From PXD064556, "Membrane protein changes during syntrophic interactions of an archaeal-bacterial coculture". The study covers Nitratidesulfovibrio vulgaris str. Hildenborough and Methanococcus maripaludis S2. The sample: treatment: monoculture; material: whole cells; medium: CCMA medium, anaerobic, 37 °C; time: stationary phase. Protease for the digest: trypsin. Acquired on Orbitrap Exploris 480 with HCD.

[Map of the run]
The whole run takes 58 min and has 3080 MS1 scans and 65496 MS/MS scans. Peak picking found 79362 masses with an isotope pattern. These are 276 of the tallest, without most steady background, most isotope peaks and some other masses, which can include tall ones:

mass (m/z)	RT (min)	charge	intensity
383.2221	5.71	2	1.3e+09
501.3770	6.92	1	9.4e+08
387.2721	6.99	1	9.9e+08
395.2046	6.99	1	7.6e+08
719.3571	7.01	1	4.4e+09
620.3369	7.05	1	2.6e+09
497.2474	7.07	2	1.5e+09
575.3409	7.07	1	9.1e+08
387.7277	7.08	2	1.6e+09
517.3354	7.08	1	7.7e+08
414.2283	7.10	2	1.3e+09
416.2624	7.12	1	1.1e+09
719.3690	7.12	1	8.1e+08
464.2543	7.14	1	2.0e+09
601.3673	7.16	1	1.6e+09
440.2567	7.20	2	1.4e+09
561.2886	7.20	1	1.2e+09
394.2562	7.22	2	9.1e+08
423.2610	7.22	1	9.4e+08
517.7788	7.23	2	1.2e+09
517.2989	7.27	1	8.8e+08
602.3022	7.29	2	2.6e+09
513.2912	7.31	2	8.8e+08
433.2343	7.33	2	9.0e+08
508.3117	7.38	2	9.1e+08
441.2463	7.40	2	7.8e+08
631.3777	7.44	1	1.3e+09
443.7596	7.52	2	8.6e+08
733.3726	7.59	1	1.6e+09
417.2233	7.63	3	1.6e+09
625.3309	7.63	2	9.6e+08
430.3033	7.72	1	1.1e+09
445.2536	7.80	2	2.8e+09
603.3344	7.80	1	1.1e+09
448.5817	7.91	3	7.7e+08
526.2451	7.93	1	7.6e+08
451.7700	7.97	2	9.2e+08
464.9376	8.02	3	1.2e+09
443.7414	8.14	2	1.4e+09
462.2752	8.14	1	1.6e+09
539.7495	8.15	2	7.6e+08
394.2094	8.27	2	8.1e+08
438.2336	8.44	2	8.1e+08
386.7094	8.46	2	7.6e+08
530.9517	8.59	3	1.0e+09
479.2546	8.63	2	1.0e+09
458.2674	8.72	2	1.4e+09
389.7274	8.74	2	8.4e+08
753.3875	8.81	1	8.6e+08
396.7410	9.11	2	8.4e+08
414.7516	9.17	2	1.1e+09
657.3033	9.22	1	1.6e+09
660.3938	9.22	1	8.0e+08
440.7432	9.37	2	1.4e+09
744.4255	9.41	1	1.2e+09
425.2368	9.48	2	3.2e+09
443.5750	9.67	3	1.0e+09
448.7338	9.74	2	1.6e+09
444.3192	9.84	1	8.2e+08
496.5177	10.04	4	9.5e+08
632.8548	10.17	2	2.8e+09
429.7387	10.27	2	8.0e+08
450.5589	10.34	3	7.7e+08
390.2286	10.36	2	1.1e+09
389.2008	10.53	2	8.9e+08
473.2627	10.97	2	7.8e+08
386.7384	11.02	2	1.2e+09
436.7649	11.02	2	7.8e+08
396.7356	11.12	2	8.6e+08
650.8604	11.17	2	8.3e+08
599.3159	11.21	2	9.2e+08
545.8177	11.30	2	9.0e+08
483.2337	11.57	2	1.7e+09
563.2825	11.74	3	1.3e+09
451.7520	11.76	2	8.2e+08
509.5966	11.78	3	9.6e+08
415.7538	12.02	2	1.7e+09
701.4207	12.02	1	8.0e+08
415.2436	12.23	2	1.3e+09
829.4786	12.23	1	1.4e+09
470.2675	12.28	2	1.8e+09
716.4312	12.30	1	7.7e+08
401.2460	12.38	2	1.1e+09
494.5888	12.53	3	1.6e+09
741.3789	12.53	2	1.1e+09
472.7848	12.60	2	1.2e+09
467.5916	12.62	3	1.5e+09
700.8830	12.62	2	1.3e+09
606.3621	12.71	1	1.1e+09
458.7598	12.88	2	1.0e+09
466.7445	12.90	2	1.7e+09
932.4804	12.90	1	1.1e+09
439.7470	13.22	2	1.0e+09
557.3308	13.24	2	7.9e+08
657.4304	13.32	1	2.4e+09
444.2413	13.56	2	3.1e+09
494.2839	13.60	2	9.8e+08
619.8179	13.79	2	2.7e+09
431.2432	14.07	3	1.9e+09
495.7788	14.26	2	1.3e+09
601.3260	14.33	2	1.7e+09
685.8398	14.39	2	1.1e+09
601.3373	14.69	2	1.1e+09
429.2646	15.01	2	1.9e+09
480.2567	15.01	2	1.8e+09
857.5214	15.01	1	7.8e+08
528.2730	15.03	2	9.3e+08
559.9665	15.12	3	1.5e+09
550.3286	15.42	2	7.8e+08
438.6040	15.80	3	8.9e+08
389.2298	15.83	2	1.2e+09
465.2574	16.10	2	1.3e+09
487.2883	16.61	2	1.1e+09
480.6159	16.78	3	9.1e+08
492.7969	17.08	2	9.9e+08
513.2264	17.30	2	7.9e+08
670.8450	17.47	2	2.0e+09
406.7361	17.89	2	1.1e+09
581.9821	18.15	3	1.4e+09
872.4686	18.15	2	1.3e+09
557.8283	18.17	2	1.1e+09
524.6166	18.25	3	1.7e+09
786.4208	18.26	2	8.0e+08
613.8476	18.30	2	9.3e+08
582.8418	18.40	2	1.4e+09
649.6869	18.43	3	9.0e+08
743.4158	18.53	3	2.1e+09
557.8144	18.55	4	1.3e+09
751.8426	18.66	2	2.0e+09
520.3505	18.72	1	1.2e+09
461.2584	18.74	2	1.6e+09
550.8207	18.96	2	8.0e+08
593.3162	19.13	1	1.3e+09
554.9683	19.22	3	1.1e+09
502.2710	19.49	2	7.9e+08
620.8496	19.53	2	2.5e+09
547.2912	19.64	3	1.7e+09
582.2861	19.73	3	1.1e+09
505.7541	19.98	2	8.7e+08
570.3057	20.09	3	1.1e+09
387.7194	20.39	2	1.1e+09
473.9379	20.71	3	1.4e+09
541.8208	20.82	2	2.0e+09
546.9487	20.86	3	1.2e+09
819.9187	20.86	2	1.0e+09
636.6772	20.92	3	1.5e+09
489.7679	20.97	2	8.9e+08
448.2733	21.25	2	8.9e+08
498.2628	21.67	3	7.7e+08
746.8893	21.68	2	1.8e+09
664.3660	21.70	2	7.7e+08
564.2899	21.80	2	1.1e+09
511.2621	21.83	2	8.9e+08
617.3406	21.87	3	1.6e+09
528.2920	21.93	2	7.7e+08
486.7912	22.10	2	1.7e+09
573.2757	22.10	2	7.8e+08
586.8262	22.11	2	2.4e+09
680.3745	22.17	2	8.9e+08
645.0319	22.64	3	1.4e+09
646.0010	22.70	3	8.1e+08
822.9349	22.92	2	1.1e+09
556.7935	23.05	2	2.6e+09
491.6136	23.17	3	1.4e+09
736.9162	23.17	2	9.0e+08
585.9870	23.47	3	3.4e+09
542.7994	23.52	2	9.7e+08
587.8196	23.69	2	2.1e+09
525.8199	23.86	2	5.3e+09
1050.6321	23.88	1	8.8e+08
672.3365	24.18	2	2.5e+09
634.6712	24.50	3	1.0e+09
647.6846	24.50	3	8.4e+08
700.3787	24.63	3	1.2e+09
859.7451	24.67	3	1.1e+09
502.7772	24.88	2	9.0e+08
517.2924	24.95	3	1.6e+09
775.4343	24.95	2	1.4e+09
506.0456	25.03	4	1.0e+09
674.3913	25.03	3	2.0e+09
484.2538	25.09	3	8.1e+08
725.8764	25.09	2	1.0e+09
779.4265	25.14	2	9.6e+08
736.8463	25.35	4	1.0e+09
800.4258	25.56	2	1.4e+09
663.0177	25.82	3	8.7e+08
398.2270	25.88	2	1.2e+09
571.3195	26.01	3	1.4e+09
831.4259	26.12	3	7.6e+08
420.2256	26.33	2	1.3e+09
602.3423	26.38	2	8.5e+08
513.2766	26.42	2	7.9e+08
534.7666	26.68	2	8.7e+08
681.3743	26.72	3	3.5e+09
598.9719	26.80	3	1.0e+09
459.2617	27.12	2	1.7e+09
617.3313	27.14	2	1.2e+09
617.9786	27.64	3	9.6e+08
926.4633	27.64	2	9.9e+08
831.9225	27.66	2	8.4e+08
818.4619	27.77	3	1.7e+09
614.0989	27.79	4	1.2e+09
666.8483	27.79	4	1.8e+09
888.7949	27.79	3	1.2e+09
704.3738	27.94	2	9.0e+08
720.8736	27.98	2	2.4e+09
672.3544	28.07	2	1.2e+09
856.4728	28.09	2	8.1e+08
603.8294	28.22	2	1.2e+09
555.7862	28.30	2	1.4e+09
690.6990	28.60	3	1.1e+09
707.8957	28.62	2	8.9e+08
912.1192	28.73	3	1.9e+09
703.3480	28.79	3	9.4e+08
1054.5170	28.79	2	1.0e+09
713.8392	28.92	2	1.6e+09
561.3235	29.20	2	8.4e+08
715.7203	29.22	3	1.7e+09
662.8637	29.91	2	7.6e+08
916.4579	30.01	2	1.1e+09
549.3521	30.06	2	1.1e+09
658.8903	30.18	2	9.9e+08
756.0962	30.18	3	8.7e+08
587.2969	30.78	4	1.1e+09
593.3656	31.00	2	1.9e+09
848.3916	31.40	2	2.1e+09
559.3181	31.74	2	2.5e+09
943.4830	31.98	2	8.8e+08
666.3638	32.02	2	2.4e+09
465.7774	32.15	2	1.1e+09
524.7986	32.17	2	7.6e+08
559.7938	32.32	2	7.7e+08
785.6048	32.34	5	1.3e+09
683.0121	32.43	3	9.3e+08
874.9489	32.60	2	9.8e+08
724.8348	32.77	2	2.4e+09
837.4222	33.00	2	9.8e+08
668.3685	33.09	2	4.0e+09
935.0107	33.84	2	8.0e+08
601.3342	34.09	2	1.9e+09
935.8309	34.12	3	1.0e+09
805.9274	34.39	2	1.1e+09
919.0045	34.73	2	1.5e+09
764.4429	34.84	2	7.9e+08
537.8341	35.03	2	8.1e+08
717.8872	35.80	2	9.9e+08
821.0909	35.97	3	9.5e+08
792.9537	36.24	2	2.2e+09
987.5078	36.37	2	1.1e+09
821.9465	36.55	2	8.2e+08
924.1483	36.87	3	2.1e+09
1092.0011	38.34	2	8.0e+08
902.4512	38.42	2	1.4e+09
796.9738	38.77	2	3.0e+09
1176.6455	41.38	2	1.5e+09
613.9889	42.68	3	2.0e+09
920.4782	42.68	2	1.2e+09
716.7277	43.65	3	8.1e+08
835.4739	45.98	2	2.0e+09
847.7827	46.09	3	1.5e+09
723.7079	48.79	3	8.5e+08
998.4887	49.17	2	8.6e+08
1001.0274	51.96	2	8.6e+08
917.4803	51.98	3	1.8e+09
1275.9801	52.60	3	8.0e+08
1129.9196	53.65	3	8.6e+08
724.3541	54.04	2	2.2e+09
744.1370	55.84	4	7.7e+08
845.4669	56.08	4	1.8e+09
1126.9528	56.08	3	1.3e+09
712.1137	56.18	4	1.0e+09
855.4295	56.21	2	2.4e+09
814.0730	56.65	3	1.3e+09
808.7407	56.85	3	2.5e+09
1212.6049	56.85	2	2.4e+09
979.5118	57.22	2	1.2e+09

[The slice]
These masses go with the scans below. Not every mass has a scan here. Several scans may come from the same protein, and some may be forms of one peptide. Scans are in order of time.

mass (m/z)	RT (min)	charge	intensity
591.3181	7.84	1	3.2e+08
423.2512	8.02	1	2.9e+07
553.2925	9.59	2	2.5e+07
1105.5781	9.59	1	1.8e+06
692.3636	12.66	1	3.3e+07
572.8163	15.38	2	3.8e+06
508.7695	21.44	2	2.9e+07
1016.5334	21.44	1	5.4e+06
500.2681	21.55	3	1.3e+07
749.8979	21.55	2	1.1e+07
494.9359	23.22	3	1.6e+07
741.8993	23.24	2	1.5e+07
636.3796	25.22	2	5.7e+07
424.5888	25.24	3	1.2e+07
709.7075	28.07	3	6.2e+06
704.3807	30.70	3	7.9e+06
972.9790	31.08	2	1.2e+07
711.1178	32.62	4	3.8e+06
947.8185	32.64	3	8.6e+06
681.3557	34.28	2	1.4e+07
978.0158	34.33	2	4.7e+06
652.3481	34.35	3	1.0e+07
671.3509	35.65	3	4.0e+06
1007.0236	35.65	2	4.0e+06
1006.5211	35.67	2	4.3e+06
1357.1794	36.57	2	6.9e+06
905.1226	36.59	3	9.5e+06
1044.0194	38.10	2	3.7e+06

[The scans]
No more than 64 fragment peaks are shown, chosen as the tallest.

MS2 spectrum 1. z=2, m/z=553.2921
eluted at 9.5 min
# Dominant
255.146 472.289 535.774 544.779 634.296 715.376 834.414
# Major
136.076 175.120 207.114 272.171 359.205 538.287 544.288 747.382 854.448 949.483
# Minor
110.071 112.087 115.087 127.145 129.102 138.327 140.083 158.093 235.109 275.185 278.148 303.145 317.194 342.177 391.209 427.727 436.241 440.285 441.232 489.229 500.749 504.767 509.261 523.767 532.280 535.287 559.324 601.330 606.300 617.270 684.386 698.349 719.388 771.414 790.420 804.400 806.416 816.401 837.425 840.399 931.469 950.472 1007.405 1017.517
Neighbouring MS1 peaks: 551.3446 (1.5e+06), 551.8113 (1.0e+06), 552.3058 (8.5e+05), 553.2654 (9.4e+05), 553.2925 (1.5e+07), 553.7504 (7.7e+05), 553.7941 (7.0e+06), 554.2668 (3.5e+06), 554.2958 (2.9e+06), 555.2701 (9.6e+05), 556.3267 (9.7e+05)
Ion assignments:
  175.120 y1 +R
  272.171 y2 +P
  359.205 y3 +S
  472.289 y4 +I
  601.330 y5 +E
  715.376 y6 +N
  436.241 y7^2+ +R
  235.109 b2 +AY
  391.209 b3 +R
  634.296 b5 +NE
  747.382 b6 +I
  834.414 b7 +S
  931.469 b8 +P
  158.093 y1-NH3
  255.146 y2-NH3
  342.177 y3-NH3
  698.349 y6-NH3
  854.448 y7-NH3
  427.727 y7-NH3^2+
  1017.517 y8-NH3
  509.261 y8-NH3^2+
  617.270 b5-NH3
  816.401 b7-H2O
  207.114 a2
  606.300 a5
  719.388 a6
  806.416 a7
  544.288 parent-H2O^2+
  544.779 parent-NH3^2+
  112.087 imm. R-NH3
  136.076 imm. Y
Top candidate: AYRNEISPR (0.99)
From: Glycine--tRNA ligase (glyS, Q6M0Q7)

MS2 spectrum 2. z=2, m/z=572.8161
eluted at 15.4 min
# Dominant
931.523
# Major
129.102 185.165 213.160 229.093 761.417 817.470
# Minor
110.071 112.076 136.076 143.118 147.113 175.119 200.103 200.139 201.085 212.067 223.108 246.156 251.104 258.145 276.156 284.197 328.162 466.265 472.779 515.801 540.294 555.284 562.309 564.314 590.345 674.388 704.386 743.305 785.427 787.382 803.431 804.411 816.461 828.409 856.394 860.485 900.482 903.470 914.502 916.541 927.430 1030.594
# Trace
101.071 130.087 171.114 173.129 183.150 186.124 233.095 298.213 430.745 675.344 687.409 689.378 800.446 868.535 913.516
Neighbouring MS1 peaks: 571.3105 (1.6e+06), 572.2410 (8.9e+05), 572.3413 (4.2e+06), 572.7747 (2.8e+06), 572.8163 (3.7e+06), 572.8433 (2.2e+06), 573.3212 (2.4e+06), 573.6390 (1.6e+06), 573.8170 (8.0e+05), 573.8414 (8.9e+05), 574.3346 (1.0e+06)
Ion assignments:
  147.113 y1 +K
  590.345 y4 +TWR
  704.386 y5 +N
  817.470 y6 +I
  916.541 y7 +V
  1030.594 y8 +N
  515.801 y8^2+
  229.093 b2 +NN
  328.162 b3 +V
  555.284 b5 +IN
  129.102 y1-H2O
  130.087 y1-NH3
  800.446 y6-NH3
  212.067 b2-NH3
Top candidate: NNVINTWRK (0.99)
From: Glycine--tRNA ligase (glyS, Q6M0Q7)
Likely co-fragmented peptide: IVAVSLREEK (2+, m/z 572.34): b2 213.160, y2 276.156, b3 284.197, y5 674.388, y6 761.417, y7 860.485, y8 931.523

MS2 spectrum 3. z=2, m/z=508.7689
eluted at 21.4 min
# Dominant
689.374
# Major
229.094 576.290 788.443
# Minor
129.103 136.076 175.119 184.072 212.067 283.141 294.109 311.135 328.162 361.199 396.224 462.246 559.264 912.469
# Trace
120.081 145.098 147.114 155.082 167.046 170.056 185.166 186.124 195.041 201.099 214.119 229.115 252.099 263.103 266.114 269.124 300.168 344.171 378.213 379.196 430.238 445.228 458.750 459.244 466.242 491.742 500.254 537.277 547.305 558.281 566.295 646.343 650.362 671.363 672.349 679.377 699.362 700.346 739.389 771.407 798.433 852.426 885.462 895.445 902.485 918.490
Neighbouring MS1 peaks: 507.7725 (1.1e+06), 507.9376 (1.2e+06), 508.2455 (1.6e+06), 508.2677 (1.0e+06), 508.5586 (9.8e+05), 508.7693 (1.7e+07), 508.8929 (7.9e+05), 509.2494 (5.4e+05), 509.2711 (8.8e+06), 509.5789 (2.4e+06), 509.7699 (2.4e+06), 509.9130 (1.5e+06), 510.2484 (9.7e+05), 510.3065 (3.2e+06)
Compared with scan 2, the neutral mass is about 128.09 Da lighter. Recurring here: that scan's b2 and b3. Moved by the same mass: that scan's y4 to 462.246 (y3 here), y5 to 576.290 (y4 here), y6 to 689.374 (y5 here), y7 to 788.443 (y6 here), y8 to 902.485 (y7 here).
Ion assignments:
  175.119 y1 +R
  361.199 y2 +W
  462.246 y3 +T
  576.290 y4 +N
  689.374 y5 +I
  788.443 y6 +V
  902.485 y7 +N
  229.094 b2 +NN
  328.162 b3 +V
  344.171 y2-NH3
  558.281 y4-H2O
  559.264 y4-NH3
  671.363 y5-H2O
  672.349 y5-NH3
  885.462 y7-NH3
  212.067 b2-NH3
  311.135 b3-NH3
  537.277 b5-H2O
  201.099 a2
  300.168 a3
  500.254 parent-NH3^2+
  186.124 NV-CO internal
  214.119 NV internal
Top candidate: NNVINTWR (0.99)
From: Glycine--tRNA ligase (glyS, Q6M0Q7)

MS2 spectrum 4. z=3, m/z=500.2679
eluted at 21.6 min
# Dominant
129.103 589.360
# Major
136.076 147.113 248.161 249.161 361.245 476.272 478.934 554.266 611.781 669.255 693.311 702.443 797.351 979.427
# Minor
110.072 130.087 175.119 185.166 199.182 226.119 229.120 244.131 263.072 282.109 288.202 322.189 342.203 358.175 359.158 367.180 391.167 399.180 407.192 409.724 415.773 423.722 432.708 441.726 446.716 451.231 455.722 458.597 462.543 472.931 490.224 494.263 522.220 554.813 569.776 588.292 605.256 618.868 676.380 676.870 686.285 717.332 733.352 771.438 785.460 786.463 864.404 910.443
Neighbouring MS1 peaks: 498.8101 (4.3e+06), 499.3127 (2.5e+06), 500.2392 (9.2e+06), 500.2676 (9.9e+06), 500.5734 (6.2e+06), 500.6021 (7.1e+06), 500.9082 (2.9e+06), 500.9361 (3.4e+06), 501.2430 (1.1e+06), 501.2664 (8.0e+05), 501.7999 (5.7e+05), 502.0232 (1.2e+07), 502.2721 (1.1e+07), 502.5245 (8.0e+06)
Ion assignments:
  147.113 y1 +K
  248.161 y2 +T
  361.245 y3 +L
  476.272 y4 +D
  589.360 y5 +I
  702.443 y6 +I
  415.773 y7^2+ +K
  554.813 y9^2+ +YD
  618.868 y10^2+ +K
  676.380 y11^2+ +D
  263.072 b2 +M(+15.99)D
  391.167 b3 +K
  669.255 b5 +YD
  797.351 b6 +K
  399.180 b6^2+
  910.443 b7 +I
  455.722 b7^2+
  569.776 b9^2+ +ID
  129.103 y1-H2O
  130.087 y1-NH3
  605.256 b5-CH4SO
  733.352 b6-CH4SO
  446.716 b7-H2O^2+
  478.934 parent-CH4SO^3+
  494.263 parent-H2O^3+
  229.120 ID internal
  244.131 DK internal
  342.203 IID internal
  407.192 DKY internal
  522.220 DKYD internal
  136.076 imm. Y
Top candidate: M(+15.99)DKYDKIIDLTK (0.99)
From: Glycine--tRNA ligase (glyS, Q6M0Q7)
Likely co-fragmented peptide: LYDKDFEHEFR (3+, m/z 500.24): y1 175.119, y2 322.189, y3 451.231, y4 588.292, y5 717.332, y6 864.404, y7 979.427

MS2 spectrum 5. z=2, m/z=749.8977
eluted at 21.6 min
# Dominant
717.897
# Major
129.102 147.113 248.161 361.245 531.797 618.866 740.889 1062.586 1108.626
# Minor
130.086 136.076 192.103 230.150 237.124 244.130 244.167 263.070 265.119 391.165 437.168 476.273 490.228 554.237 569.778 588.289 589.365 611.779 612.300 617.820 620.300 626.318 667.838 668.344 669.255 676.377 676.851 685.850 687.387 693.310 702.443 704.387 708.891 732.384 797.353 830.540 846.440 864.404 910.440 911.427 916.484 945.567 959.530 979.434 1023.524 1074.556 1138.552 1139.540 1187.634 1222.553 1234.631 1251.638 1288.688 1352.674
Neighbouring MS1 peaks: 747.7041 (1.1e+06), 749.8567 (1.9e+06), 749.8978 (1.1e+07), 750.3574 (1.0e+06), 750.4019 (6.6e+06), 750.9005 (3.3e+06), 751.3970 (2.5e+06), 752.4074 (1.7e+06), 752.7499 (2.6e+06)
The same neutral mass as scan 4, in a different charge state and at about the same time. The peaks in common include that scan's y1, y2, y3, y4, y5, y6, y10^2+ and y11^2+.
Ion assignments:
  147.113 y1 +K
  248.161 y2 +T
  361.245 y3 +L
  476.273 y4 +D
  589.365 y5 +I
  702.443 y6 +I
  830.540 y7 +K
  945.567 y8 +D
  1108.626 y9 +Y
  618.866 y10^2+ +K
  676.377 y11^2+ +D
  263.070 b2 +M(+15.99)D
  391.165 b3 +K
  554.237 b4 +Y
  669.255 b5 +D
  797.353 b6 +K
  910.440 b7 +I
  1023.524 b8 +I
  1138.552 b9 +D
  569.778 b9^2+
  1251.638 b10 +L
  626.318 b10^2+
  1352.674 b11 +T
  676.851 b11^2+
  129.102 y1-H2O
  130.086 y1-NH3
  230.150 y2-H2O
  490.228 b4-CH4SO
  846.440 b7-CH4SO
  1074.556 b9-CH4SO
  1187.634 b10-CH4SO
  1288.688 b11-CH4SO
  667.838 b11-H2O^2+
  717.897 parent-CH4SO^2+
  740.889 parent-H2O^2+
  244.130 DK internal
  136.076 imm. Y
Top candidate: M(+15.99)DKYDKIIDLTK (0.99)
From: Glycine--tRNA ligase (glyS, Q6M0Q7)
Likely co-fragmented peptide: LYDKDFEHEFR (2+, m/z 749.86): y4 588.289, y6 864.404, y7 979.434, y9 1222.553

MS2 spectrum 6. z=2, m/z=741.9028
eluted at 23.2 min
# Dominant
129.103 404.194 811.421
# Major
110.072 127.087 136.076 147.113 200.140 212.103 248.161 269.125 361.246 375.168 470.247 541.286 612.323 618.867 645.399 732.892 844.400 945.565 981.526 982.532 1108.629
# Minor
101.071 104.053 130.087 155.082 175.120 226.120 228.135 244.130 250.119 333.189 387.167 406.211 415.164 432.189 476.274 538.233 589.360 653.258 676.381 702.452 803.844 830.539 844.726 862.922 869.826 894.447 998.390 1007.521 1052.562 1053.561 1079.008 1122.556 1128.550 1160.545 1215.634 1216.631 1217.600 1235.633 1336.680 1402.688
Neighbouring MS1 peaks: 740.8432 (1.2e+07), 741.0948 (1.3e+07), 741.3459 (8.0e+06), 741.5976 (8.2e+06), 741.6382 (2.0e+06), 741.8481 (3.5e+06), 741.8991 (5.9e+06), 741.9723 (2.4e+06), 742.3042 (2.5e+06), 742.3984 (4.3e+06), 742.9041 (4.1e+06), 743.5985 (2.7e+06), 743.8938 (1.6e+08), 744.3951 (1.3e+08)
Compared with scan 5, this peptide measures about 15.99 Da lighter. Shared peaks include scan 5's y4, y5, y6, y7, y8, y9, y10^2+ and y11^2+. Shifted by that mass: scan 5's b3 to 375.168, b5 to 653.258, b7 to 894.447, b8 to 1007.521, b9 to 1122.556.
Ion assignments:
  147.113 y1 +K
  248.161 y2 +T
  361.246 y3 +L
  476.274 y4 +D
  589.360 y5 +I
  702.452 y6 +I
  830.539 y7 +K
  945.565 y8 +D
  1108.629 y9 +Y
  618.867 y10^2+ +K
  676.381 y11^2+ +D
  375.168 b3 +MDK
  538.233 b4 +Y
  653.258 b5 +D
  894.447 b7 +KI
  1007.521 b8 +I
  1122.556 b9 +D
  1235.633 b10 +L
  1336.680 b11 +T
  129.103 y1-H2O
  130.087 y1-NH3
  732.892 parent-H2O^2+
  104.053 imm. M
  136.076 imm. Y
Top candidate: MDKYDKIIDLTK (0.99)
From: Glycine--tRNA ligase (glyS, Q6M0Q7)
Likely co-fragmented peptide: GPNYPNYAM(+15.99)NVGHQGEYAGIAQAAHSAR (4+, m/z 740.84): b2 155.082, y1 175.120, b3 269.125, y3 333.189, b4 432.189, y4 470.247, y5 541.286, y6 612.323, y8 811.421, y10 981.526, y11 1052.562, y12 1215.634

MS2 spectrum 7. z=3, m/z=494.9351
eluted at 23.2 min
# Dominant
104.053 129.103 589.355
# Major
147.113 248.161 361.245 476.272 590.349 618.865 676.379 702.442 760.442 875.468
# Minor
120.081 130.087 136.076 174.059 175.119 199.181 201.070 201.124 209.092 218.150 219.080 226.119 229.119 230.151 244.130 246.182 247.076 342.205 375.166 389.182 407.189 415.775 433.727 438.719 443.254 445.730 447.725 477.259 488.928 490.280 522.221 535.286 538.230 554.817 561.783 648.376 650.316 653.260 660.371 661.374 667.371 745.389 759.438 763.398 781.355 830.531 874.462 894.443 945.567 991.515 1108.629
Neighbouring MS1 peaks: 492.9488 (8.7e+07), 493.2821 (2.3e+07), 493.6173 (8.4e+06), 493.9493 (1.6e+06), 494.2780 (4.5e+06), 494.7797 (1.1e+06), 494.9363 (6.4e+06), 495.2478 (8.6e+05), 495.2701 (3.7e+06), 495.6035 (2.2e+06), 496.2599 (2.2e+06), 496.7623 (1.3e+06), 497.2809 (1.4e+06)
Same neutral mass as scan 6, in a different charge state and at about the same time. The peaks in common include that scan's y4, y5, y6, y7, y8, y9, y10^2+ and y11^2+.
Ion assignments:
  147.113 y1 +K
  248.161 y2 +T
  361.245 y3 +L
  476.272 y4 +D
  589.355 y5 +I
  702.442 y6 +I
  830.531 y7 +K
  415.775 y7^2+
  945.567 y8 +D
  1108.629 y9 +Y
  554.817 y9^2+
  618.865 y10^2+ +K
  676.379 y11^2+ +D
  247.076 b2 +MD
  375.166 b3 +K
  538.230 b4 +Y
  653.260 b5 +D
  781.355 b6 +K
  894.443 b7 +I
  447.725 b7^2+
  561.783 b9^2+ +ID
  129.103 y1-H2O
  130.087 y1-NH3
  230.151 y2-H2O
  667.371 y11-H2O^2+
  438.719 b7-H2O^2+
  219.080 a2
  488.928 parent-H2O^3+
  201.124 ID-CO internal
  229.119 ID internal
  244.130 DK internal
  342.205 IID internal
  443.254 IDLT internal
  522.221 DKYD internal
  535.286 KYDK internal
  104.053 imm. M
  136.076 imm. Y
Top candidate: MDKYDKIIDLTK (0.99)
From: Glycine--tRNA ligase (glyS, Q6M0Q7)

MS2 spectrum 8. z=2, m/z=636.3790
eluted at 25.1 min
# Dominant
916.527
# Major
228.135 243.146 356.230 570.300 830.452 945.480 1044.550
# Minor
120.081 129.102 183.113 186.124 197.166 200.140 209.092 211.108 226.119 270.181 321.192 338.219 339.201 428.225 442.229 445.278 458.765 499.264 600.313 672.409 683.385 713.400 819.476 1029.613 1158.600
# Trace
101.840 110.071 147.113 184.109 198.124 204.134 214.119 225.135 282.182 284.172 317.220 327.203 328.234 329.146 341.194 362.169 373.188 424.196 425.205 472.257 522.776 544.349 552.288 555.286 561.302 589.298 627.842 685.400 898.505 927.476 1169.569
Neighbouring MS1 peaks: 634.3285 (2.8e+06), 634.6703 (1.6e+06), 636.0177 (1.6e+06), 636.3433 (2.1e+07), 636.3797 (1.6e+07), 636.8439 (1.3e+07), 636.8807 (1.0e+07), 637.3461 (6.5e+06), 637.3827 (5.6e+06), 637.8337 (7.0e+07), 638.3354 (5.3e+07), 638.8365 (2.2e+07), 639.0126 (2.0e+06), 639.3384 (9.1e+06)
Ion assignments:
  147.113 y1 +K
  204.134 y2 +G
  317.220 y3 +I
  445.278 y4 +Q
  544.349 y5 +V
  672.409 y7 +GA
  819.476 y8 +F
  916.527 y9 +P
  458.765 y9^2+
  1029.613 y10 +L
  243.146 b2 +NK
  356.230 b3 +L
  129.102 y1-H2O
  186.124 y2-H2O
  225.135 b2-H2O
  226.119 b2-NH3
  338.219 b3-H2O
  339.201 b3-NH3
  328.234 a3
  200.140 VQ-CO internal
  228.135 VQ internal
  373.188 PFGA internal
  472.257 PFGAV internal
  600.313 PFGAVQ internal
  120.081 imm. F
Top candidate: NKLPFGAVQIGK (0.99)
From: Glycine--tRNA ligase (glyS, Q6M0Q7)

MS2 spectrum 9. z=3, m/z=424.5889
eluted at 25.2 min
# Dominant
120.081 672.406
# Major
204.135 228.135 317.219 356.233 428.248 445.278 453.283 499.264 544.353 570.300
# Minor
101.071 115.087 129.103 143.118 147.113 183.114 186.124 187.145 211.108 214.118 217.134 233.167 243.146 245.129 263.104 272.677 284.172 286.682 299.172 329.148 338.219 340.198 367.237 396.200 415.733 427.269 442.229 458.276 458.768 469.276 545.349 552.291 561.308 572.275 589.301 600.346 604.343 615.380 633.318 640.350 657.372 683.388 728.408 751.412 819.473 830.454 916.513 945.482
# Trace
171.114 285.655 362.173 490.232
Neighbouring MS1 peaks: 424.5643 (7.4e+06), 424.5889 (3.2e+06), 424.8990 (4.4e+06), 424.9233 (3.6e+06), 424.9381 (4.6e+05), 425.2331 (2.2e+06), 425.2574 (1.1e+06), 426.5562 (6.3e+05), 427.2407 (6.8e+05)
Same neutral mass as scan 8, in a different charge state and at about the same time. The peaks in common include that scan's y1, y2, y3, y4, y5, y7, y8 and y9^2+.
Ion assignments:
  147.113 y1 +K
  204.135 y2 +G
  317.219 y3 +I
  445.278 y4 +Q
  544.353 y5 +V
  272.677 y5^2+
  615.380 y6 +A
  672.406 y7 +G
  819.473 y8 +F
  458.768 y9^2+ +P
  243.146 b2 +NK
  356.233 b3 +L
  453.283 b4 +P
  600.346 b5 +F
  657.372 b6 +G
  728.408 b7 +A
  129.103 y1-H2O
  186.124 y2-H2O
  427.269 y4-H2O
  428.248 y4-NH3
  338.219 b3-H2O
  640.350 b6-NH3
  143.118 AV-CO internal
  171.114 AV internal
  217.134 PF-CO internal
  245.129 PF internal
  299.172 AVQ internal
  101.071 imm. Q
  120.081 imm. F
Top candidate: NKLPFGAVQIGK (0.99)
From: Glycine--tRNA ligase (glyS, Q6M0Q7)
Likely co-fragmented peptide: LNVDFIAASGHK (3+, m/z 424.56): b2 228.135, y2 284.172, b4 442.229, y5 499.264, y6 570.300, b5 589.301, y7 683.388, y8 830.454, y9 945.482

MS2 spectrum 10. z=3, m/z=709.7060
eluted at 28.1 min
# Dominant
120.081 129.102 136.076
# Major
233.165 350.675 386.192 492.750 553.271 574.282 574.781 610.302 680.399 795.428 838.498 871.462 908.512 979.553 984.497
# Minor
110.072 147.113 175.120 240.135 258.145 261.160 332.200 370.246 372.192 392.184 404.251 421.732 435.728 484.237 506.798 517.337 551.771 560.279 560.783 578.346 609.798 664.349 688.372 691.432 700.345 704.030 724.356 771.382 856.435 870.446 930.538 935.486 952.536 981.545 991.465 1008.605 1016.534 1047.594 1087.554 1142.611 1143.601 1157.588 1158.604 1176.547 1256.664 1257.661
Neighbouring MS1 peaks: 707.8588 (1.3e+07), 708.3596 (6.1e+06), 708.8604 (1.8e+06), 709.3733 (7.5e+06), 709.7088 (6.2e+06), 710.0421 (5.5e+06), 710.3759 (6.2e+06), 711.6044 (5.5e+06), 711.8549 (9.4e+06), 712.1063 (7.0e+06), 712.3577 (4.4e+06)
Ion assignments:
  147.113 y1 +K
  404.251 y3 +KE
  517.337 y4 +L
  680.399 y5 +Y
  795.428 y6 +D
  908.512 y7 +L
  979.553 y8 +A
  1142.611 y9 +Y
  1256.664 y10 +N
  258.145 b2 +KE
  553.271 b5 +GTH
  700.345 b6 +F
  350.675 b6^2+
  771.382 b7 +A
  386.192 b7^2+
  870.446 b8 +V
  435.728 b8^2+
  984.497 b9 +N
  492.750 b9^2+
  574.282 b10^2+ +Y
  609.798 b11^2+ +A
  129.102 y1-H2O
  240.135 b2-H2O
  484.237 b9-NH3^2+
  392.184 LDY internal
  110.072 imm. H
  120.081 imm. F
  136.076 imm. Y
  574.781 b10^2+ M+1
  610.302 b11^2+ M+1
  1257.661 y10 M+1
Top candidate: KEGTHFAVNYALDYLKEK via the M+1 peak (0.90)
From: Related to iron-sulfur flavoprotein of Methanosarcina thermophila (MMP1166, Q6LY27)

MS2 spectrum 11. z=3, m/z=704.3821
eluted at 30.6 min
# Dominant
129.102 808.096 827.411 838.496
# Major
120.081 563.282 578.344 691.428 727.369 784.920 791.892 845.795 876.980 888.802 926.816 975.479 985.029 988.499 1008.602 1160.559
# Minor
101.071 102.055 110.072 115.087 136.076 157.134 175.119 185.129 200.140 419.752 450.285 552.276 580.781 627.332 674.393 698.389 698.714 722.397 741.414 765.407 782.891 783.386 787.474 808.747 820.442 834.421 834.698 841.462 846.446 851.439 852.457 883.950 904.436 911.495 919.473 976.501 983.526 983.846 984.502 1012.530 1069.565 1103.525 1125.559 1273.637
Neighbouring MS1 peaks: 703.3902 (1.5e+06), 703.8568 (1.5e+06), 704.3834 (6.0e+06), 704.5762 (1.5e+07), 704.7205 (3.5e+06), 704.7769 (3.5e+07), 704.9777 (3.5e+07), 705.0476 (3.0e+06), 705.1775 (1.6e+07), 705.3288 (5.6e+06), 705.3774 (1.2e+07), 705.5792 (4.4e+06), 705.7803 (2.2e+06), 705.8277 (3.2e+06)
Ion assignments:
  175.119 y1 +R
  450.285 y3 +FK
  578.344 y4 +Q
  691.428 y5 +I
  838.496 y6 +F
  419.752 y6^2+
  1008.602 y8 +GI
  911.495 y15^2+
  985.029 y16^2+ +F
  904.436 b8
  975.479 b9 +A
  1103.525 b10 +Q
  552.276 b10^2+
  1160.559 b11 +G
  580.781 b11^2+
  1273.637 b12 +I
  674.393 y5-NH3
  115.087 a2
  101.071 imm. Q
  102.055 imm. E
  120.081 imm. F
Top candidate: AAFMRPETAQGIFIQFKR (0.99)
From: Glycine--tRNA ligase (glyS, Q6M0Q7)

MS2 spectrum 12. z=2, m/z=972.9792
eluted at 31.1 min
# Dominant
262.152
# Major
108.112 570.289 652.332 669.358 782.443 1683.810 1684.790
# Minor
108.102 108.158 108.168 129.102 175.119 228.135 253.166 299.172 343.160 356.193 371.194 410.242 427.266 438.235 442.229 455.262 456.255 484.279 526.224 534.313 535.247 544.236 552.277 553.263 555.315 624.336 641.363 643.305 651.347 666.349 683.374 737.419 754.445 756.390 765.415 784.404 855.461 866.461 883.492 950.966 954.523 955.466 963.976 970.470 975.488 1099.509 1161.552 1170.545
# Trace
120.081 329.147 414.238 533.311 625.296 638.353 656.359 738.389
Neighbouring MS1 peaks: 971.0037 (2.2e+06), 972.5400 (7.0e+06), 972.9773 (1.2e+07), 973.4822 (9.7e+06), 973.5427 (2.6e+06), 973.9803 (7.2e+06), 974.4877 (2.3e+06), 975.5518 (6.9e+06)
Ion assignments:
  175.119 y1 +R
  262.152 y2 +S
  784.404 y6
  970.470 y8 +GE
  1099.509 y9 +E
  1170.545 y10 +A
  975.488 b8
  1161.552 b10 +GE
  1683.810 b14
  253.166 b2-NH3
  963.976 parent-H2O^2+
  329.147 QAE internal
  120.081 imm. F
Top candidate: LREFTQAEGEFFIDSR (0.90)
From: Glycine--tRNA ligase (glyS, Q6M0Q7)

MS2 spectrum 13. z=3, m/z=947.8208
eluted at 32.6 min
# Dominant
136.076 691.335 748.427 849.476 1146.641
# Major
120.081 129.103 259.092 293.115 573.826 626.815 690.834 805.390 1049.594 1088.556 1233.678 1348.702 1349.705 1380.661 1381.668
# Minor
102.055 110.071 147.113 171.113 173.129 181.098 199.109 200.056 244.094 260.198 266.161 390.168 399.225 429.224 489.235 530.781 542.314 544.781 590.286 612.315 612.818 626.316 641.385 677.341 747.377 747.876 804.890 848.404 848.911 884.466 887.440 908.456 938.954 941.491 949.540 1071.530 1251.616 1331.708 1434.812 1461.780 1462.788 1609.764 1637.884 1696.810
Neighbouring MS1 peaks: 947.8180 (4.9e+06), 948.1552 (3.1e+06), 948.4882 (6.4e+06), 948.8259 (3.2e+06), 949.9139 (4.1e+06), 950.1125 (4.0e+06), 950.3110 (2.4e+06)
Ion assignments:
  147.113 y1 +K
  260.198 y2 +L
  748.427 y6
  849.476 y7 +T
  1049.594 y9 +TV
  1146.641 y10 +P
  573.826 y10^2+
  1233.678 y11 +S
  1348.702 y12 +D
  1461.780 y13 +I
  266.161 b2 +KH
  429.224 b3 +Y
  542.314 b4 +I
  641.385 b5 +V
  884.466 b7 +NE
  941.491 b8 +G
  1088.556 b9 +F
  544.781 b9^2+
  1251.616 b10 +Y
  626.316 b10^2+
  1380.661 b11 +E
  690.834 b11^2+
  747.377 b12^2+ +I
  804.890 b13^2+ +D
  848.404 b14^2+ +S
  129.103 y1-H2O
  1071.530 b9-NH3
  938.954 b16-NH3^2+
  171.113 PT-CO internal
  181.098 PT-H2O internal
  199.109 PT internal
  244.094 NE internal
  293.115 YE internal
  390.168 PYE internal
  399.225 PTVT internal
  489.235 PYEV internal
  102.055 imm. E
  110.071 imm. H
  120.081 imm. F
  136.076 imm. Y
  626.815 b10^2+ M+1
  691.335 b11^2+ M+1
  747.876 b12^2+ M+1
  805.390 b13^2+ M+1
  848.911 b14^2+ M+1
  1349.705 y12 M+1
  1381.668 b11 M+1
  1462.788 y13 M+1
Top candidate: KHYIVNEGFYEIDSPTVTPYEVLK (0.99)
From: Glycine--tRNA ligase (glyS, Q6M0Q7)

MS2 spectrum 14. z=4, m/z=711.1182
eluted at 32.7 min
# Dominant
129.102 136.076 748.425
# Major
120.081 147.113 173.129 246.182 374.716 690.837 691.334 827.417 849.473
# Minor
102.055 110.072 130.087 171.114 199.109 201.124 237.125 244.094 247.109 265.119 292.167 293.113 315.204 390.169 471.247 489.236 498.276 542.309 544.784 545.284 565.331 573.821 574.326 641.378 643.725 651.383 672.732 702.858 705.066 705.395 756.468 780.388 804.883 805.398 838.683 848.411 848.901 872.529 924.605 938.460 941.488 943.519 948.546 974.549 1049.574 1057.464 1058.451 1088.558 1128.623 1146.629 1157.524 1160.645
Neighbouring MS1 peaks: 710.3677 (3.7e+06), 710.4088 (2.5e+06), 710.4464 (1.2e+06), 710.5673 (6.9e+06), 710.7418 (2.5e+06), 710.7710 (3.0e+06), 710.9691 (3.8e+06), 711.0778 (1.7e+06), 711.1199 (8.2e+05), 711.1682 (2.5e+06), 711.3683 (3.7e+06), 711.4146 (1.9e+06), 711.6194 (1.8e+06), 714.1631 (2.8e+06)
The same neutral mass as scan 13, at another charge and at about the same time. Shared peaks include that scan's b13^2+, b14^2+, y1, y6, y7, y9, y10 and y10^2+.
Ion assignments:
  147.113 y1 +K
  651.383 y5
  748.425 y6 +P
  374.716 y6^2+
  849.473 y7 +T
  948.546 y8 +V
  1049.574 y9 +T
  1146.629 y10 +P
  573.821 y10^2+
  542.309 b4
  641.378 b5 +V
  941.488 b8 +NEG
  471.247 b8^2+
  1088.558 b9 +F
  544.784 b9^2+
  690.837 b11^2+ +YE
  804.883 b13^2+ +ID
  848.411 b14^2+ +S
  129.102 y1-H2O
  130.087 y1-NH3
  1128.623 y10-H2O
  938.460 b16-H2O^2+
  171.114 PT-CO internal
  173.129 TV-CO internal
  199.109 PT internal
  201.124 TV internal
  244.094 NE internal
  265.119 YE-CO internal
  293.113 YE internal
  390.169 PYE internal
  489.236 PYEV internal
  102.055 imm. E
  110.072 imm. H
  120.081 imm. F
  136.076 imm. Y
  545.284 b9^2+ M+1
  574.326 y10^2+ M+1
  691.334 b11^2+ M+1
Top candidate: KHYIVNEGFYEIDSPTVTPYEVLK (0.98)
From: Glycine--tRNA ligase (glyS, Q6M0Q7)

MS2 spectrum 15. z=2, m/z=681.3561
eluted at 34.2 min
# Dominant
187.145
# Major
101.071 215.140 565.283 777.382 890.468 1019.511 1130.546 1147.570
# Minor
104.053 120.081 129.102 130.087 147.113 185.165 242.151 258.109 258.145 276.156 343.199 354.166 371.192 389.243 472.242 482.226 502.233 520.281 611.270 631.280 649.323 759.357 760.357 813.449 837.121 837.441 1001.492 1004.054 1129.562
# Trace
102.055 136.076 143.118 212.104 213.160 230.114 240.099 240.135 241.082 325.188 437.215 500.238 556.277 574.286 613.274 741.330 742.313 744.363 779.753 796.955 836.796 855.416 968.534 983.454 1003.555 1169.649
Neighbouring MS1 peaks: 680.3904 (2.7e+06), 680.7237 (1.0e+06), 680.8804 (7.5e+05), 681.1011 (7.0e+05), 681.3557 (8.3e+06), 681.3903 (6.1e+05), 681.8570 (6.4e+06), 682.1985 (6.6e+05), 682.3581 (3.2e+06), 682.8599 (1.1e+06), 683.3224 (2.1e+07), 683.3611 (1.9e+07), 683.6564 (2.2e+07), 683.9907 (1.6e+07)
Ion assignments:
  147.113 y1 +K
  276.156 y2 +E
  389.243 y3 +I
  520.281 y4 +M
  649.323 y5 +E
  777.382 y6 +Q
  890.468 y7 +L
  1019.511 y8 +E
  1147.570 y9 +Q
  574.286 y9^2+
  215.140 b2 +TL
  343.199 b3 +Q
  472.242 b4 +E
  129.102 y1-H2O
  130.087 y1-NH3
  258.145 y2-H2O
  760.357 y6-NH3
  1001.492 y8-H2O
  1129.562 y9-H2O
  1130.546 y9-NH3
  565.283 y9-H2O^2+
  325.188 b3-H2O
  187.145 a2
  230.114 QE-CO internal
  240.099 QE-H2O internal
  242.151 LQ internal
  258.109 QE internal
  371.192 LQE internal
  500.238 ELQE internal
  502.233 LQEM internal
  101.071 imm. Q
  102.055 imm. E
  104.053 imm. M
Top candidate: TLQELQEMIEK (0.99)
From: Glycine--tRNA ligase (glyS, Q6M0Q7)

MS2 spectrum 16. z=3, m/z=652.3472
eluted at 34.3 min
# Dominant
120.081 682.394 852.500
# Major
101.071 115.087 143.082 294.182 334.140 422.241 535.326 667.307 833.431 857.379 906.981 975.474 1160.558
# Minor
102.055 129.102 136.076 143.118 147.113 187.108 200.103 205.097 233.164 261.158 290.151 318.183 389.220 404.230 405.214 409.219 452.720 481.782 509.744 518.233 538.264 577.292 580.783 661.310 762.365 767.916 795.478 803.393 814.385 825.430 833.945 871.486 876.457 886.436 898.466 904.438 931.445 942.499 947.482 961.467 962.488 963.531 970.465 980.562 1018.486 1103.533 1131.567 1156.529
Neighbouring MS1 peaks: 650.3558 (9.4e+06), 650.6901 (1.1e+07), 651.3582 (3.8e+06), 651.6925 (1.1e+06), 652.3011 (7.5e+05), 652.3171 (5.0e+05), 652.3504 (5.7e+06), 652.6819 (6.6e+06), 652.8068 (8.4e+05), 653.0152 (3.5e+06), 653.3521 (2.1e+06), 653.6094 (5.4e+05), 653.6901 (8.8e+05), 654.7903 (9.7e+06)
Compared with scan 11, this peptide measures about 156.10 Da lighter. Shared peaks include scan 11's b8, b9, b10, b11 and b11^2+. Shifted by that mass: that scan's y3 to 294.182 (y2 here), y4 to 422.241 (y3 here), y5 to 535.326 (y4 here), y6 to 682.394 (y5 here), y8 to 852.500 (y7 here).
Ion assignments:
  147.113 y1 +K
  294.182 y2 +F
  422.241 y3 +Q
  535.326 y4 +I
  682.394 y5 +F
  795.478 y6 +I
  852.500 y7 +G
  980.562 y8 +Q
  906.981 y15^2+
  942.499 y16^2+ +A
  143.082 b2 +AA
  290.151 b3 +F
  577.292 b5 +MR
  803.393 b7 +PE
  904.438 b8 +T
  452.720 b8^2+
  975.474 b9 +A
  1103.533 b10 +Q
  1160.558 b11 +G
  580.783 b11^2+
  129.102 y1-H2O
  404.230 y3-H2O
  405.214 y3-NH3
  963.531 y8-NH3
  898.466 y15-NH3^2+
  115.087 a2
  947.482 a9
  200.103 AQ internal
  233.164 IF-CO internal
  261.158 IF internal
  318.183 GIF internal
  389.220 FIQ internal
  101.071 imm. Q
  102.055 imm. E
  120.081 imm. F
Top candidate: AAFMRPETAQGIFIQFK (0.99)
From: Glycine--tRNA ligase (glyS, Q6M0Q7)

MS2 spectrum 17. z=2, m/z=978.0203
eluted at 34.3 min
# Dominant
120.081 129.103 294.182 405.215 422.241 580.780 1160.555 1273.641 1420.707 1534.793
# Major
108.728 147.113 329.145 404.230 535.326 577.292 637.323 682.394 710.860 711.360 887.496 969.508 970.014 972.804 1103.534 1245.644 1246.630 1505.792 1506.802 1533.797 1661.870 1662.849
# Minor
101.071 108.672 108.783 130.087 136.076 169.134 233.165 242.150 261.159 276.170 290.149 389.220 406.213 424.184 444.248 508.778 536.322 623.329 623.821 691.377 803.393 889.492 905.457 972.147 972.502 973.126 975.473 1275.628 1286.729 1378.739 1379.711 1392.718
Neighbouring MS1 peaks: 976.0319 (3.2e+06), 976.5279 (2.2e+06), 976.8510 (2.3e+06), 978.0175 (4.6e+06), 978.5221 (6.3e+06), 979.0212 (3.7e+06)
The same neutral mass as scan 16, at another charge and at about the same time. Shared peaks include scan 16's b10, b11, b11^2+, y1, y2, y3, y4 and y5.
Ion assignments:
  147.113 y1 +K
  294.182 y2 +F
  422.241 y3 +Q
  535.326 y4 +I
  682.394 y5 +F
  1378.739 y12
  290.149 b3 +AAF
  577.292 b5 +MR
  803.393 b7 +PE
  975.473 b9 +TA
  1103.534 b10 +Q
  1160.555 b11 +G
  580.780 b11^2+
  1273.641 b12 +I
  637.323 b12^2+
  1420.707 b13 +F
  710.860 b13^2+
  1533.797 b14 +I
  129.103 y1-H2O
  130.087 y1-NH3
  276.170 y2-H2O
  404.230 y3-H2O
  405.215 y3-NH3
  1245.644 a12
  1392.718 a13
  1505.792 a14
  969.508 parent-NH3^2+
  233.165 IF-CO internal
  242.150 IQ internal
  261.159 IF internal
  389.220 FIQ internal
  101.071 imm. Q
  120.081 imm. F
  711.360 b13^2+ M+1
  970.014 parent-NH3^2+ M+1
  1506.802 a14 M+1
  1534.793 b14 M+1
Top candidate: AAFMRPETAQGIFIQFK (0.99)
From: Glycine--tRNA ligase (glyS, Q6M0Q7)

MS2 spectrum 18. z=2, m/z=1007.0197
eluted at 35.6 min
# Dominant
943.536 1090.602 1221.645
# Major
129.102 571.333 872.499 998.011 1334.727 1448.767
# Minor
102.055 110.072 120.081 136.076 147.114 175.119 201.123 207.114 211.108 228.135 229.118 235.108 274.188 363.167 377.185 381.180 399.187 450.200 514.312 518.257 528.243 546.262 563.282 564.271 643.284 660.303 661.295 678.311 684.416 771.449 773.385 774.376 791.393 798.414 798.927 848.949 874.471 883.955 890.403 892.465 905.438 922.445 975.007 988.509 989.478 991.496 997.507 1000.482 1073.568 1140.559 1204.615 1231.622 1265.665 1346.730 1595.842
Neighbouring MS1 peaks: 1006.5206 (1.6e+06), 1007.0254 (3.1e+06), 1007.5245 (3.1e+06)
Ion assignments:
  175.119 y1 +R
  514.312 y5
  571.333 y6 +G
  684.416 y7 +I
  771.449 y8 +S
  872.499 y9 +T
  943.536 y10 +A
  1090.602 y11 +F
  1221.645 y12 +M
  1334.727 y13 +L
  1448.767 y14 +N
  1595.842 y15 +F
  848.949 y16^2+ +T
  892.465 y17^2+ +S
  229.118 b2 +EV
  564.271 b5 +STF
  678.311 b6 +N
  791.393 b7 +L
  922.445 b8 +M
  1073.568 y11-NH3
  1204.615 y12-NH3
  883.955 y17-NH3^2+
  211.108 b2-H2O
  399.187 b4-H2O
  546.262 b5-H2O
  660.303 b6-H2O
  773.385 b7-H2O
  774.376 b7-NH3
  102.055 a1
  201.123 a2
  997.507 parent-H2O^2+
  998.011 parent-NH3^2+
  228.135 NL internal
  363.167 TFN internal
  450.200 STFN internal
  120.081 imm. F
Top candidate: EVSTFNLMFATSIGPGGKR via the M+1 peak (0.99)
From: Glycine--tRNA ligase (glyS, Q6M0Q7)

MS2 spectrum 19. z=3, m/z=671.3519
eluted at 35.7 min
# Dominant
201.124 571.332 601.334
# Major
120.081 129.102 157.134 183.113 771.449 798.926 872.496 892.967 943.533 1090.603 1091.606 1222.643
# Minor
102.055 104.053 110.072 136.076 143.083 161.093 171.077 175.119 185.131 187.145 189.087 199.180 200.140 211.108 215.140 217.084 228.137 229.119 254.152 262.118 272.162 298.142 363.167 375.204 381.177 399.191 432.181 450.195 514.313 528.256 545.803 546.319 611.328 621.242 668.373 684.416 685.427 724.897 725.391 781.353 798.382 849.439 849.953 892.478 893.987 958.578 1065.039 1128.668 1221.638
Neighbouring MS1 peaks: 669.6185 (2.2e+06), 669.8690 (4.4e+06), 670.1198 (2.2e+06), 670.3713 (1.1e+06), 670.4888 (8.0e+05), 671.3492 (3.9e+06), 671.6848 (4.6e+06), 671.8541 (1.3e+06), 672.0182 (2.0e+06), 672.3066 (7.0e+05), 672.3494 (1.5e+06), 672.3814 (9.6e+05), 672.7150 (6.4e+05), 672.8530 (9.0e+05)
Ion assignments:
  175.119 y1 +R
  514.313 y5
  571.332 y6 +G
  684.416 y7 +I
  771.449 y8 +S
  872.496 y9 +T
  943.533 y10 +A
  1090.603 y11 +F
  545.803 y11^2+
  1221.638 y12 +M
  611.328 y12^2+
  229.119 b2 +EV
  211.108 b2-H2O
  298.142 b3-H2O
  399.191 b4-H2O
  102.055 a1
  201.124 a2
  161.093 ST-CO internal
  171.077 ST-H2O internal
  189.087 ST internal
  200.140 NL-CO internal
  228.137 NL internal
  262.118 FN internal
  363.167 TFN internal
  375.204 FNL internal
  104.053 imm. M
  120.081 imm. F
  1091.606 y11 M+1
Top candidate: EVSTFNLMFATSIGPGGKR (0.99)
From: Glycine--tRNA ligase (glyS, Q6M0Q7)

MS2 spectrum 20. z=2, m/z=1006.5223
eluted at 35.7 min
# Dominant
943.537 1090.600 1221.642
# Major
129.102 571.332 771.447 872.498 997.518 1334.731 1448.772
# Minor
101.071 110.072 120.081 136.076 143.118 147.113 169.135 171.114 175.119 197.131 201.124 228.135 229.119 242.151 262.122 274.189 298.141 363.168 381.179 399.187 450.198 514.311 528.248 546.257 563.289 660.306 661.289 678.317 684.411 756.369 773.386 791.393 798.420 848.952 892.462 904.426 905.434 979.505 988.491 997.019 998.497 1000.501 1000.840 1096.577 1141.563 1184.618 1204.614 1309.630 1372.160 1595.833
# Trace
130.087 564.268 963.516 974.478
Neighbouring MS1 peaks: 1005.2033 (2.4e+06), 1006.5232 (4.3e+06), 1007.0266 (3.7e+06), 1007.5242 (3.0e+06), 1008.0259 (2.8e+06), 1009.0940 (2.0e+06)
The same neutral mass as scan 19, in a different charge state and at about the same time. Shared peaks include that scan's y5, y6, y7, y8, y9, y10, y11 and y12.
Ion assignments:
  175.119 y1 +R
  514.311 y5
  571.332 y6 +G
  684.411 y7 +I
  771.447 y8 +S
  872.498 y9 +T
  943.537 y10 +A
  1090.600 y11 +F
  1221.642 y12 +M
  1334.731 y13 +L
  1448.772 y14 +N
  1595.833 y15 +F
  798.420 y15^2+
  848.952 y16^2+ +T
  892.462 y17^2+ +S
  229.119 b2 +EV
  564.268 b5 +STF
  678.317 b6 +N
  791.393 b7 +L
  1204.614 y12-NH3
  298.141 b3-H2O
  399.187 b4-H2O
  546.257 b5-H2O
  660.306 b6-H2O
  661.289 b6-NH3
  773.386 b7-H2O
  904.426 b8-H2O
  201.124 a2
  997.518 parent-H2O^2+
  143.118 IG-CO internal
  171.114 IG internal
  228.135 NL internal
  363.168 TFN internal
  450.198 STFN internal
  120.081 imm. F
Top candidate: EVSTFNLMFATSIGPGGKR (0.99)
From: Glycine--tRNA ligase (glyS, Q6M0Q7)

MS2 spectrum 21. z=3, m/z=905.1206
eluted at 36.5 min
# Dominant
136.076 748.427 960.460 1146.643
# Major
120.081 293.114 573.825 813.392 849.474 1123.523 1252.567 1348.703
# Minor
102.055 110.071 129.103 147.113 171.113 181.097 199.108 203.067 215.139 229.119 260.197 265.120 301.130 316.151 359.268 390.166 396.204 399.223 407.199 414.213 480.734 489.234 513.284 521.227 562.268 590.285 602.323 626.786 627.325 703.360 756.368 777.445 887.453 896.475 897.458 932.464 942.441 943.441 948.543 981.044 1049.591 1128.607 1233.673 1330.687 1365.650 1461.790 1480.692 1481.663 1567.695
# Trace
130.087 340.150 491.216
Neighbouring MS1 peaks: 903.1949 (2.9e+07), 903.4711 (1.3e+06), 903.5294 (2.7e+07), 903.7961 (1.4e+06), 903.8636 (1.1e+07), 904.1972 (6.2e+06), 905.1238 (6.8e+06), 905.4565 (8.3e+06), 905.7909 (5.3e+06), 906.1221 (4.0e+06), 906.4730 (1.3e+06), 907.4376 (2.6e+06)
Relative to scan 13, this peptide measures about 128.10 Da lighter. Recurring here: scan 13's y6, y7, y9, y10, y10^2+, y11, y12 and y13. Moved by the same mass: scan 13's b3 to 301.130 (b2 here), b4 to 414.213 (b3 here), b5 to 513.284 (b4 here), b7 to 756.368 (b6 here), b8 to 813.392 (b7 here).
Ion assignments:
  147.113 y1 +K
  260.197 y2 +L
  359.268 y3 +V
  748.427 y6 +PYE
  849.474 y7 +T
  948.543 y8 +V
  1049.591 y9 +T
  1146.643 y10 +P
  573.825 y10^2+
  1233.673 y11 +S
  1348.703 y12 +D
  1461.790 y13 +I
  301.130 b2 +HY
  414.213 b3 +I
  513.284 b4 +V
  627.325 b5 +N
  756.368 b6 +E
  813.392 b7 +G
  407.199 b7^2+
  960.460 b8 +F
  480.734 b8^2+
  1123.523 b9 +Y
  562.268 b9^2+
  1252.567 b10 +E
  626.786 b10^2+
  1365.650 b11 +I
  129.103 y1-H2O
  130.087 y1-NH3
  1330.687 y12-H2O
  396.204 b3-H2O
  942.441 b8-H2O
  943.441 b8-NH3
  932.464 a8
  171.113 PT-CO internal
  181.097 PT-H2O internal
  199.108 PT internal
  203.067 DS internal
  229.119 ID internal
  265.120 YE-CO internal
  293.114 YE internal
  316.151 IDS internal
  390.166 PYE internal
  399.223 PTVT internal
  489.234 PYEV internal
  491.216 TPYE internal
  521.227 YEID internal
  602.323 PYEVL internal
  102.055 imm. E
  110.071 imm. H
  120.081 imm. F
  136.076 imm. Y
Top candidate: HYIVNEGFYEIDSPTVTPYEVLK (0.99)
From: Glycine--tRNA ligase (glyS, Q6M0Q7)

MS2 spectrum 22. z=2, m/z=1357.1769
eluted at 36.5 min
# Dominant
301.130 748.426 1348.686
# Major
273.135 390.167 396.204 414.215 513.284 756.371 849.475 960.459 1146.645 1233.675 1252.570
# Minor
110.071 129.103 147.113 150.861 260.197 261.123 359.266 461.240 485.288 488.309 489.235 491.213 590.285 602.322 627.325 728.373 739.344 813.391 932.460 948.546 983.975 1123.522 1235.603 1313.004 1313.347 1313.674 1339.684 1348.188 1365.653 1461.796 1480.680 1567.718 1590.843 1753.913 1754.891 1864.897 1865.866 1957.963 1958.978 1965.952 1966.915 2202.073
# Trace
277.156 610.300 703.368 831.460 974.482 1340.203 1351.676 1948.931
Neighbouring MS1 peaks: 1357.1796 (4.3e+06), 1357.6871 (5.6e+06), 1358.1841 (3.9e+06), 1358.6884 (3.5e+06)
Same neutral mass as scan 21, at another charge and at about the same time. Recurring here: that scan's y2, y3, y6, y7, y8, y10, y11 and y13.
Ion assignments:
  147.113 y1 +K
  260.197 y2 +L
  359.266 y3 +V
  488.309 y4 +E
  748.426 y6 +PY
  849.475 y7 +T
  948.546 y8 +V
  1146.645 y10 +PT
  1233.675 y11 +S
  1461.796 y13 +ID
  1590.843 y14 +E
  301.130 b2 +HY
  414.215 b3 +I
  513.284 b4 +V
  627.325 b5 +N
  756.371 b6 +E
  813.391 b7 +G
  960.459 b8 +F
  1123.522 b9 +Y
  1252.570 b10 +E
  1365.653 b11 +I
  1480.680 b12 +D
  1567.718 b13 +S
  1864.897 b16 +PTV
  129.103 y1-H2O
  831.460 y7-H2O
  396.204 b3-H2O
  610.300 b5-NH3
  739.344 b6-NH3
  273.135 a2
  485.288 a4
  728.373 a6
  932.460 a8
  261.123 PY internal
  277.156 YI internal
  390.167 PYE internal
  461.240 VTPY internal
  489.235 PYEV internal
  491.213 TPYE internal
  602.322 PYEVL internal
  110.071 imm. H
Top candidate: HYIVNEGFYEIDSPTVTPYEVLK (0.99)
From: Glycine--tRNA ligase (glyS, Q6M0Q7)

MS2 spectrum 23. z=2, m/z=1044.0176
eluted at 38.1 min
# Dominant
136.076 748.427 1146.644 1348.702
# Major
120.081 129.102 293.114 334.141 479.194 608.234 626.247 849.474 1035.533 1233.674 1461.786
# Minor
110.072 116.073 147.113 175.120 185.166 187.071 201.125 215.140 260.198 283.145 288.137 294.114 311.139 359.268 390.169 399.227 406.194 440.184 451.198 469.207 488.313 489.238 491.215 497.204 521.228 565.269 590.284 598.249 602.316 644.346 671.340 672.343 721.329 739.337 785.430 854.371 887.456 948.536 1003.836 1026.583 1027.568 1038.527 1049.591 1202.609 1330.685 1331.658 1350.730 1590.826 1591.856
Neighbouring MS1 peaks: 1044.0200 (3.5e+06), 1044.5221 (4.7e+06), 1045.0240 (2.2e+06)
Compared with scan 22, this peptide measures about 626.32 Da lighter. Recurring here: that scan's y4, y6, y7, y8, y10, y11, y13 and y14. Shifted by that mass: scan 22's b7 to 187.071 (b2 here), b8 to 334.141 (b3 here), b9 to 497.204 (b4 here), b10 to 626.247 (b5 here), b11 to 739.337 (b6 here).
Ion assignments:
  147.113 y1 +K
  260.198 y2 +L
  359.268 y3 +V
  488.313 y4 +E
  748.427 y6 +PY
  849.474 y7 +T
  948.536 y8 +V
  1049.591 y9 +T
  1146.644 y10 +P
  1233.674 y11 +S
  1348.702 y12 +D
  1461.786 y13 +I
  1590.826 y14 +E
  187.071 b2 +EG
  334.141 b3 +F
  497.204 b4 +Y
  626.247 b5 +E
  739.337 b6 +I
  129.102 y1-H2O
  1330.685 y12-H2O
  479.194 b4-H2O
  608.234 b5-H2O
  469.207 a4
  598.249 a5
  201.125 TV internal
  283.145 FY-CO internal
  293.114 YE internal
  311.139 FY internal
  390.169 PYE internal
  399.227 PTVT internal
  440.184 FYE internal
  489.238 PYEV internal
  491.215 TPYE internal
  521.228 YEID internal
  602.316 PYEVL internal
  120.081 imm. F
  136.076 imm. Y
Top candidate: EGFYEIDSPTVTPYEVLK (0.99)
From: Glycine--tRNA ligase (glyS, Q6M0Q7)

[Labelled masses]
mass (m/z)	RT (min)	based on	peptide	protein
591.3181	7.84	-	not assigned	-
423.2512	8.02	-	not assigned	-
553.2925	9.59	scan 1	AYRNEISPR	glyS
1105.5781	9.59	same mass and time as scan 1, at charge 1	AYRNEISPR	glyS
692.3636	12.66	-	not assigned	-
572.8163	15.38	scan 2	NNVINTWRK	glyS
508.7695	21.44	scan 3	NNVINTWR	glyS
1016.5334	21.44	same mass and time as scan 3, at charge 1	NNVINTWR	glyS
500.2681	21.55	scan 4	M(+15.99)DKYDKIIDLTK	glyS
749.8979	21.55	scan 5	M(+15.99)DKYDKIIDLTK	glyS
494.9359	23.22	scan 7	MDKYDKIIDLTK	glyS
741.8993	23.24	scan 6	MDKYDKIIDLTK	glyS
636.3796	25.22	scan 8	NKLPFGAVQIGK	glyS
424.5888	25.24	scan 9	NKLPFGAVQIGK	glyS
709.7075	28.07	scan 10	KEGTHFAVNYALDYLKEK via the M+1 peak	Related to iron-sulfur flavoprotein of Methanosarcina thermophila (Q6LY27)
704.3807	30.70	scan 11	AAFMRPETAQGIFIQFKR	glyS
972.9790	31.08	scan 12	LREFTQAEGEFFIDSR	glyS
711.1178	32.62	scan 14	KHYIVNEGFYEIDSPTVTPYEVLK	glyS
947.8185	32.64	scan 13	KHYIVNEGFYEIDSPTVTPYEVLK	glyS
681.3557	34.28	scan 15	TLQELQEMIEK	glyS
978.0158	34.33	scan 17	AAFMRPETAQGIFIQFK	glyS
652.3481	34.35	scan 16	AAFMRPETAQGIFIQFK	glyS
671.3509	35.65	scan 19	EVSTFNLMFATSIGPGGKR	glyS
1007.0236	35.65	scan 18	EVSTFNLMFATSIGPGGKR via the M+1 peak	glyS
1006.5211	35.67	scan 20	EVSTFNLMFATSIGPGGKR	glyS
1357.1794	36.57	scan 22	HYIVNEGFYEIDSPTVTPYEVLK	glyS
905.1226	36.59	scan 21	HYIVNEGFYEIDSPTVTPYEVLK	glyS
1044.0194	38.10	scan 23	EGFYEIDSPTVTPYEVLK	glyS

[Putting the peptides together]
- Scans 1, 2, 3, 4, 5, 6, 7, 8, 9, 11, 12, 13, 14, 15, 16, 17, 18, 19, 20, 21, 22 and 23: 13 peptides of Glycine--tRNA ligase (glyS, Q6M0Q7). These scans cover residues 1-12, 42-73, 113-123, 137-173, 180-200 and 206-221 of its 574 residues.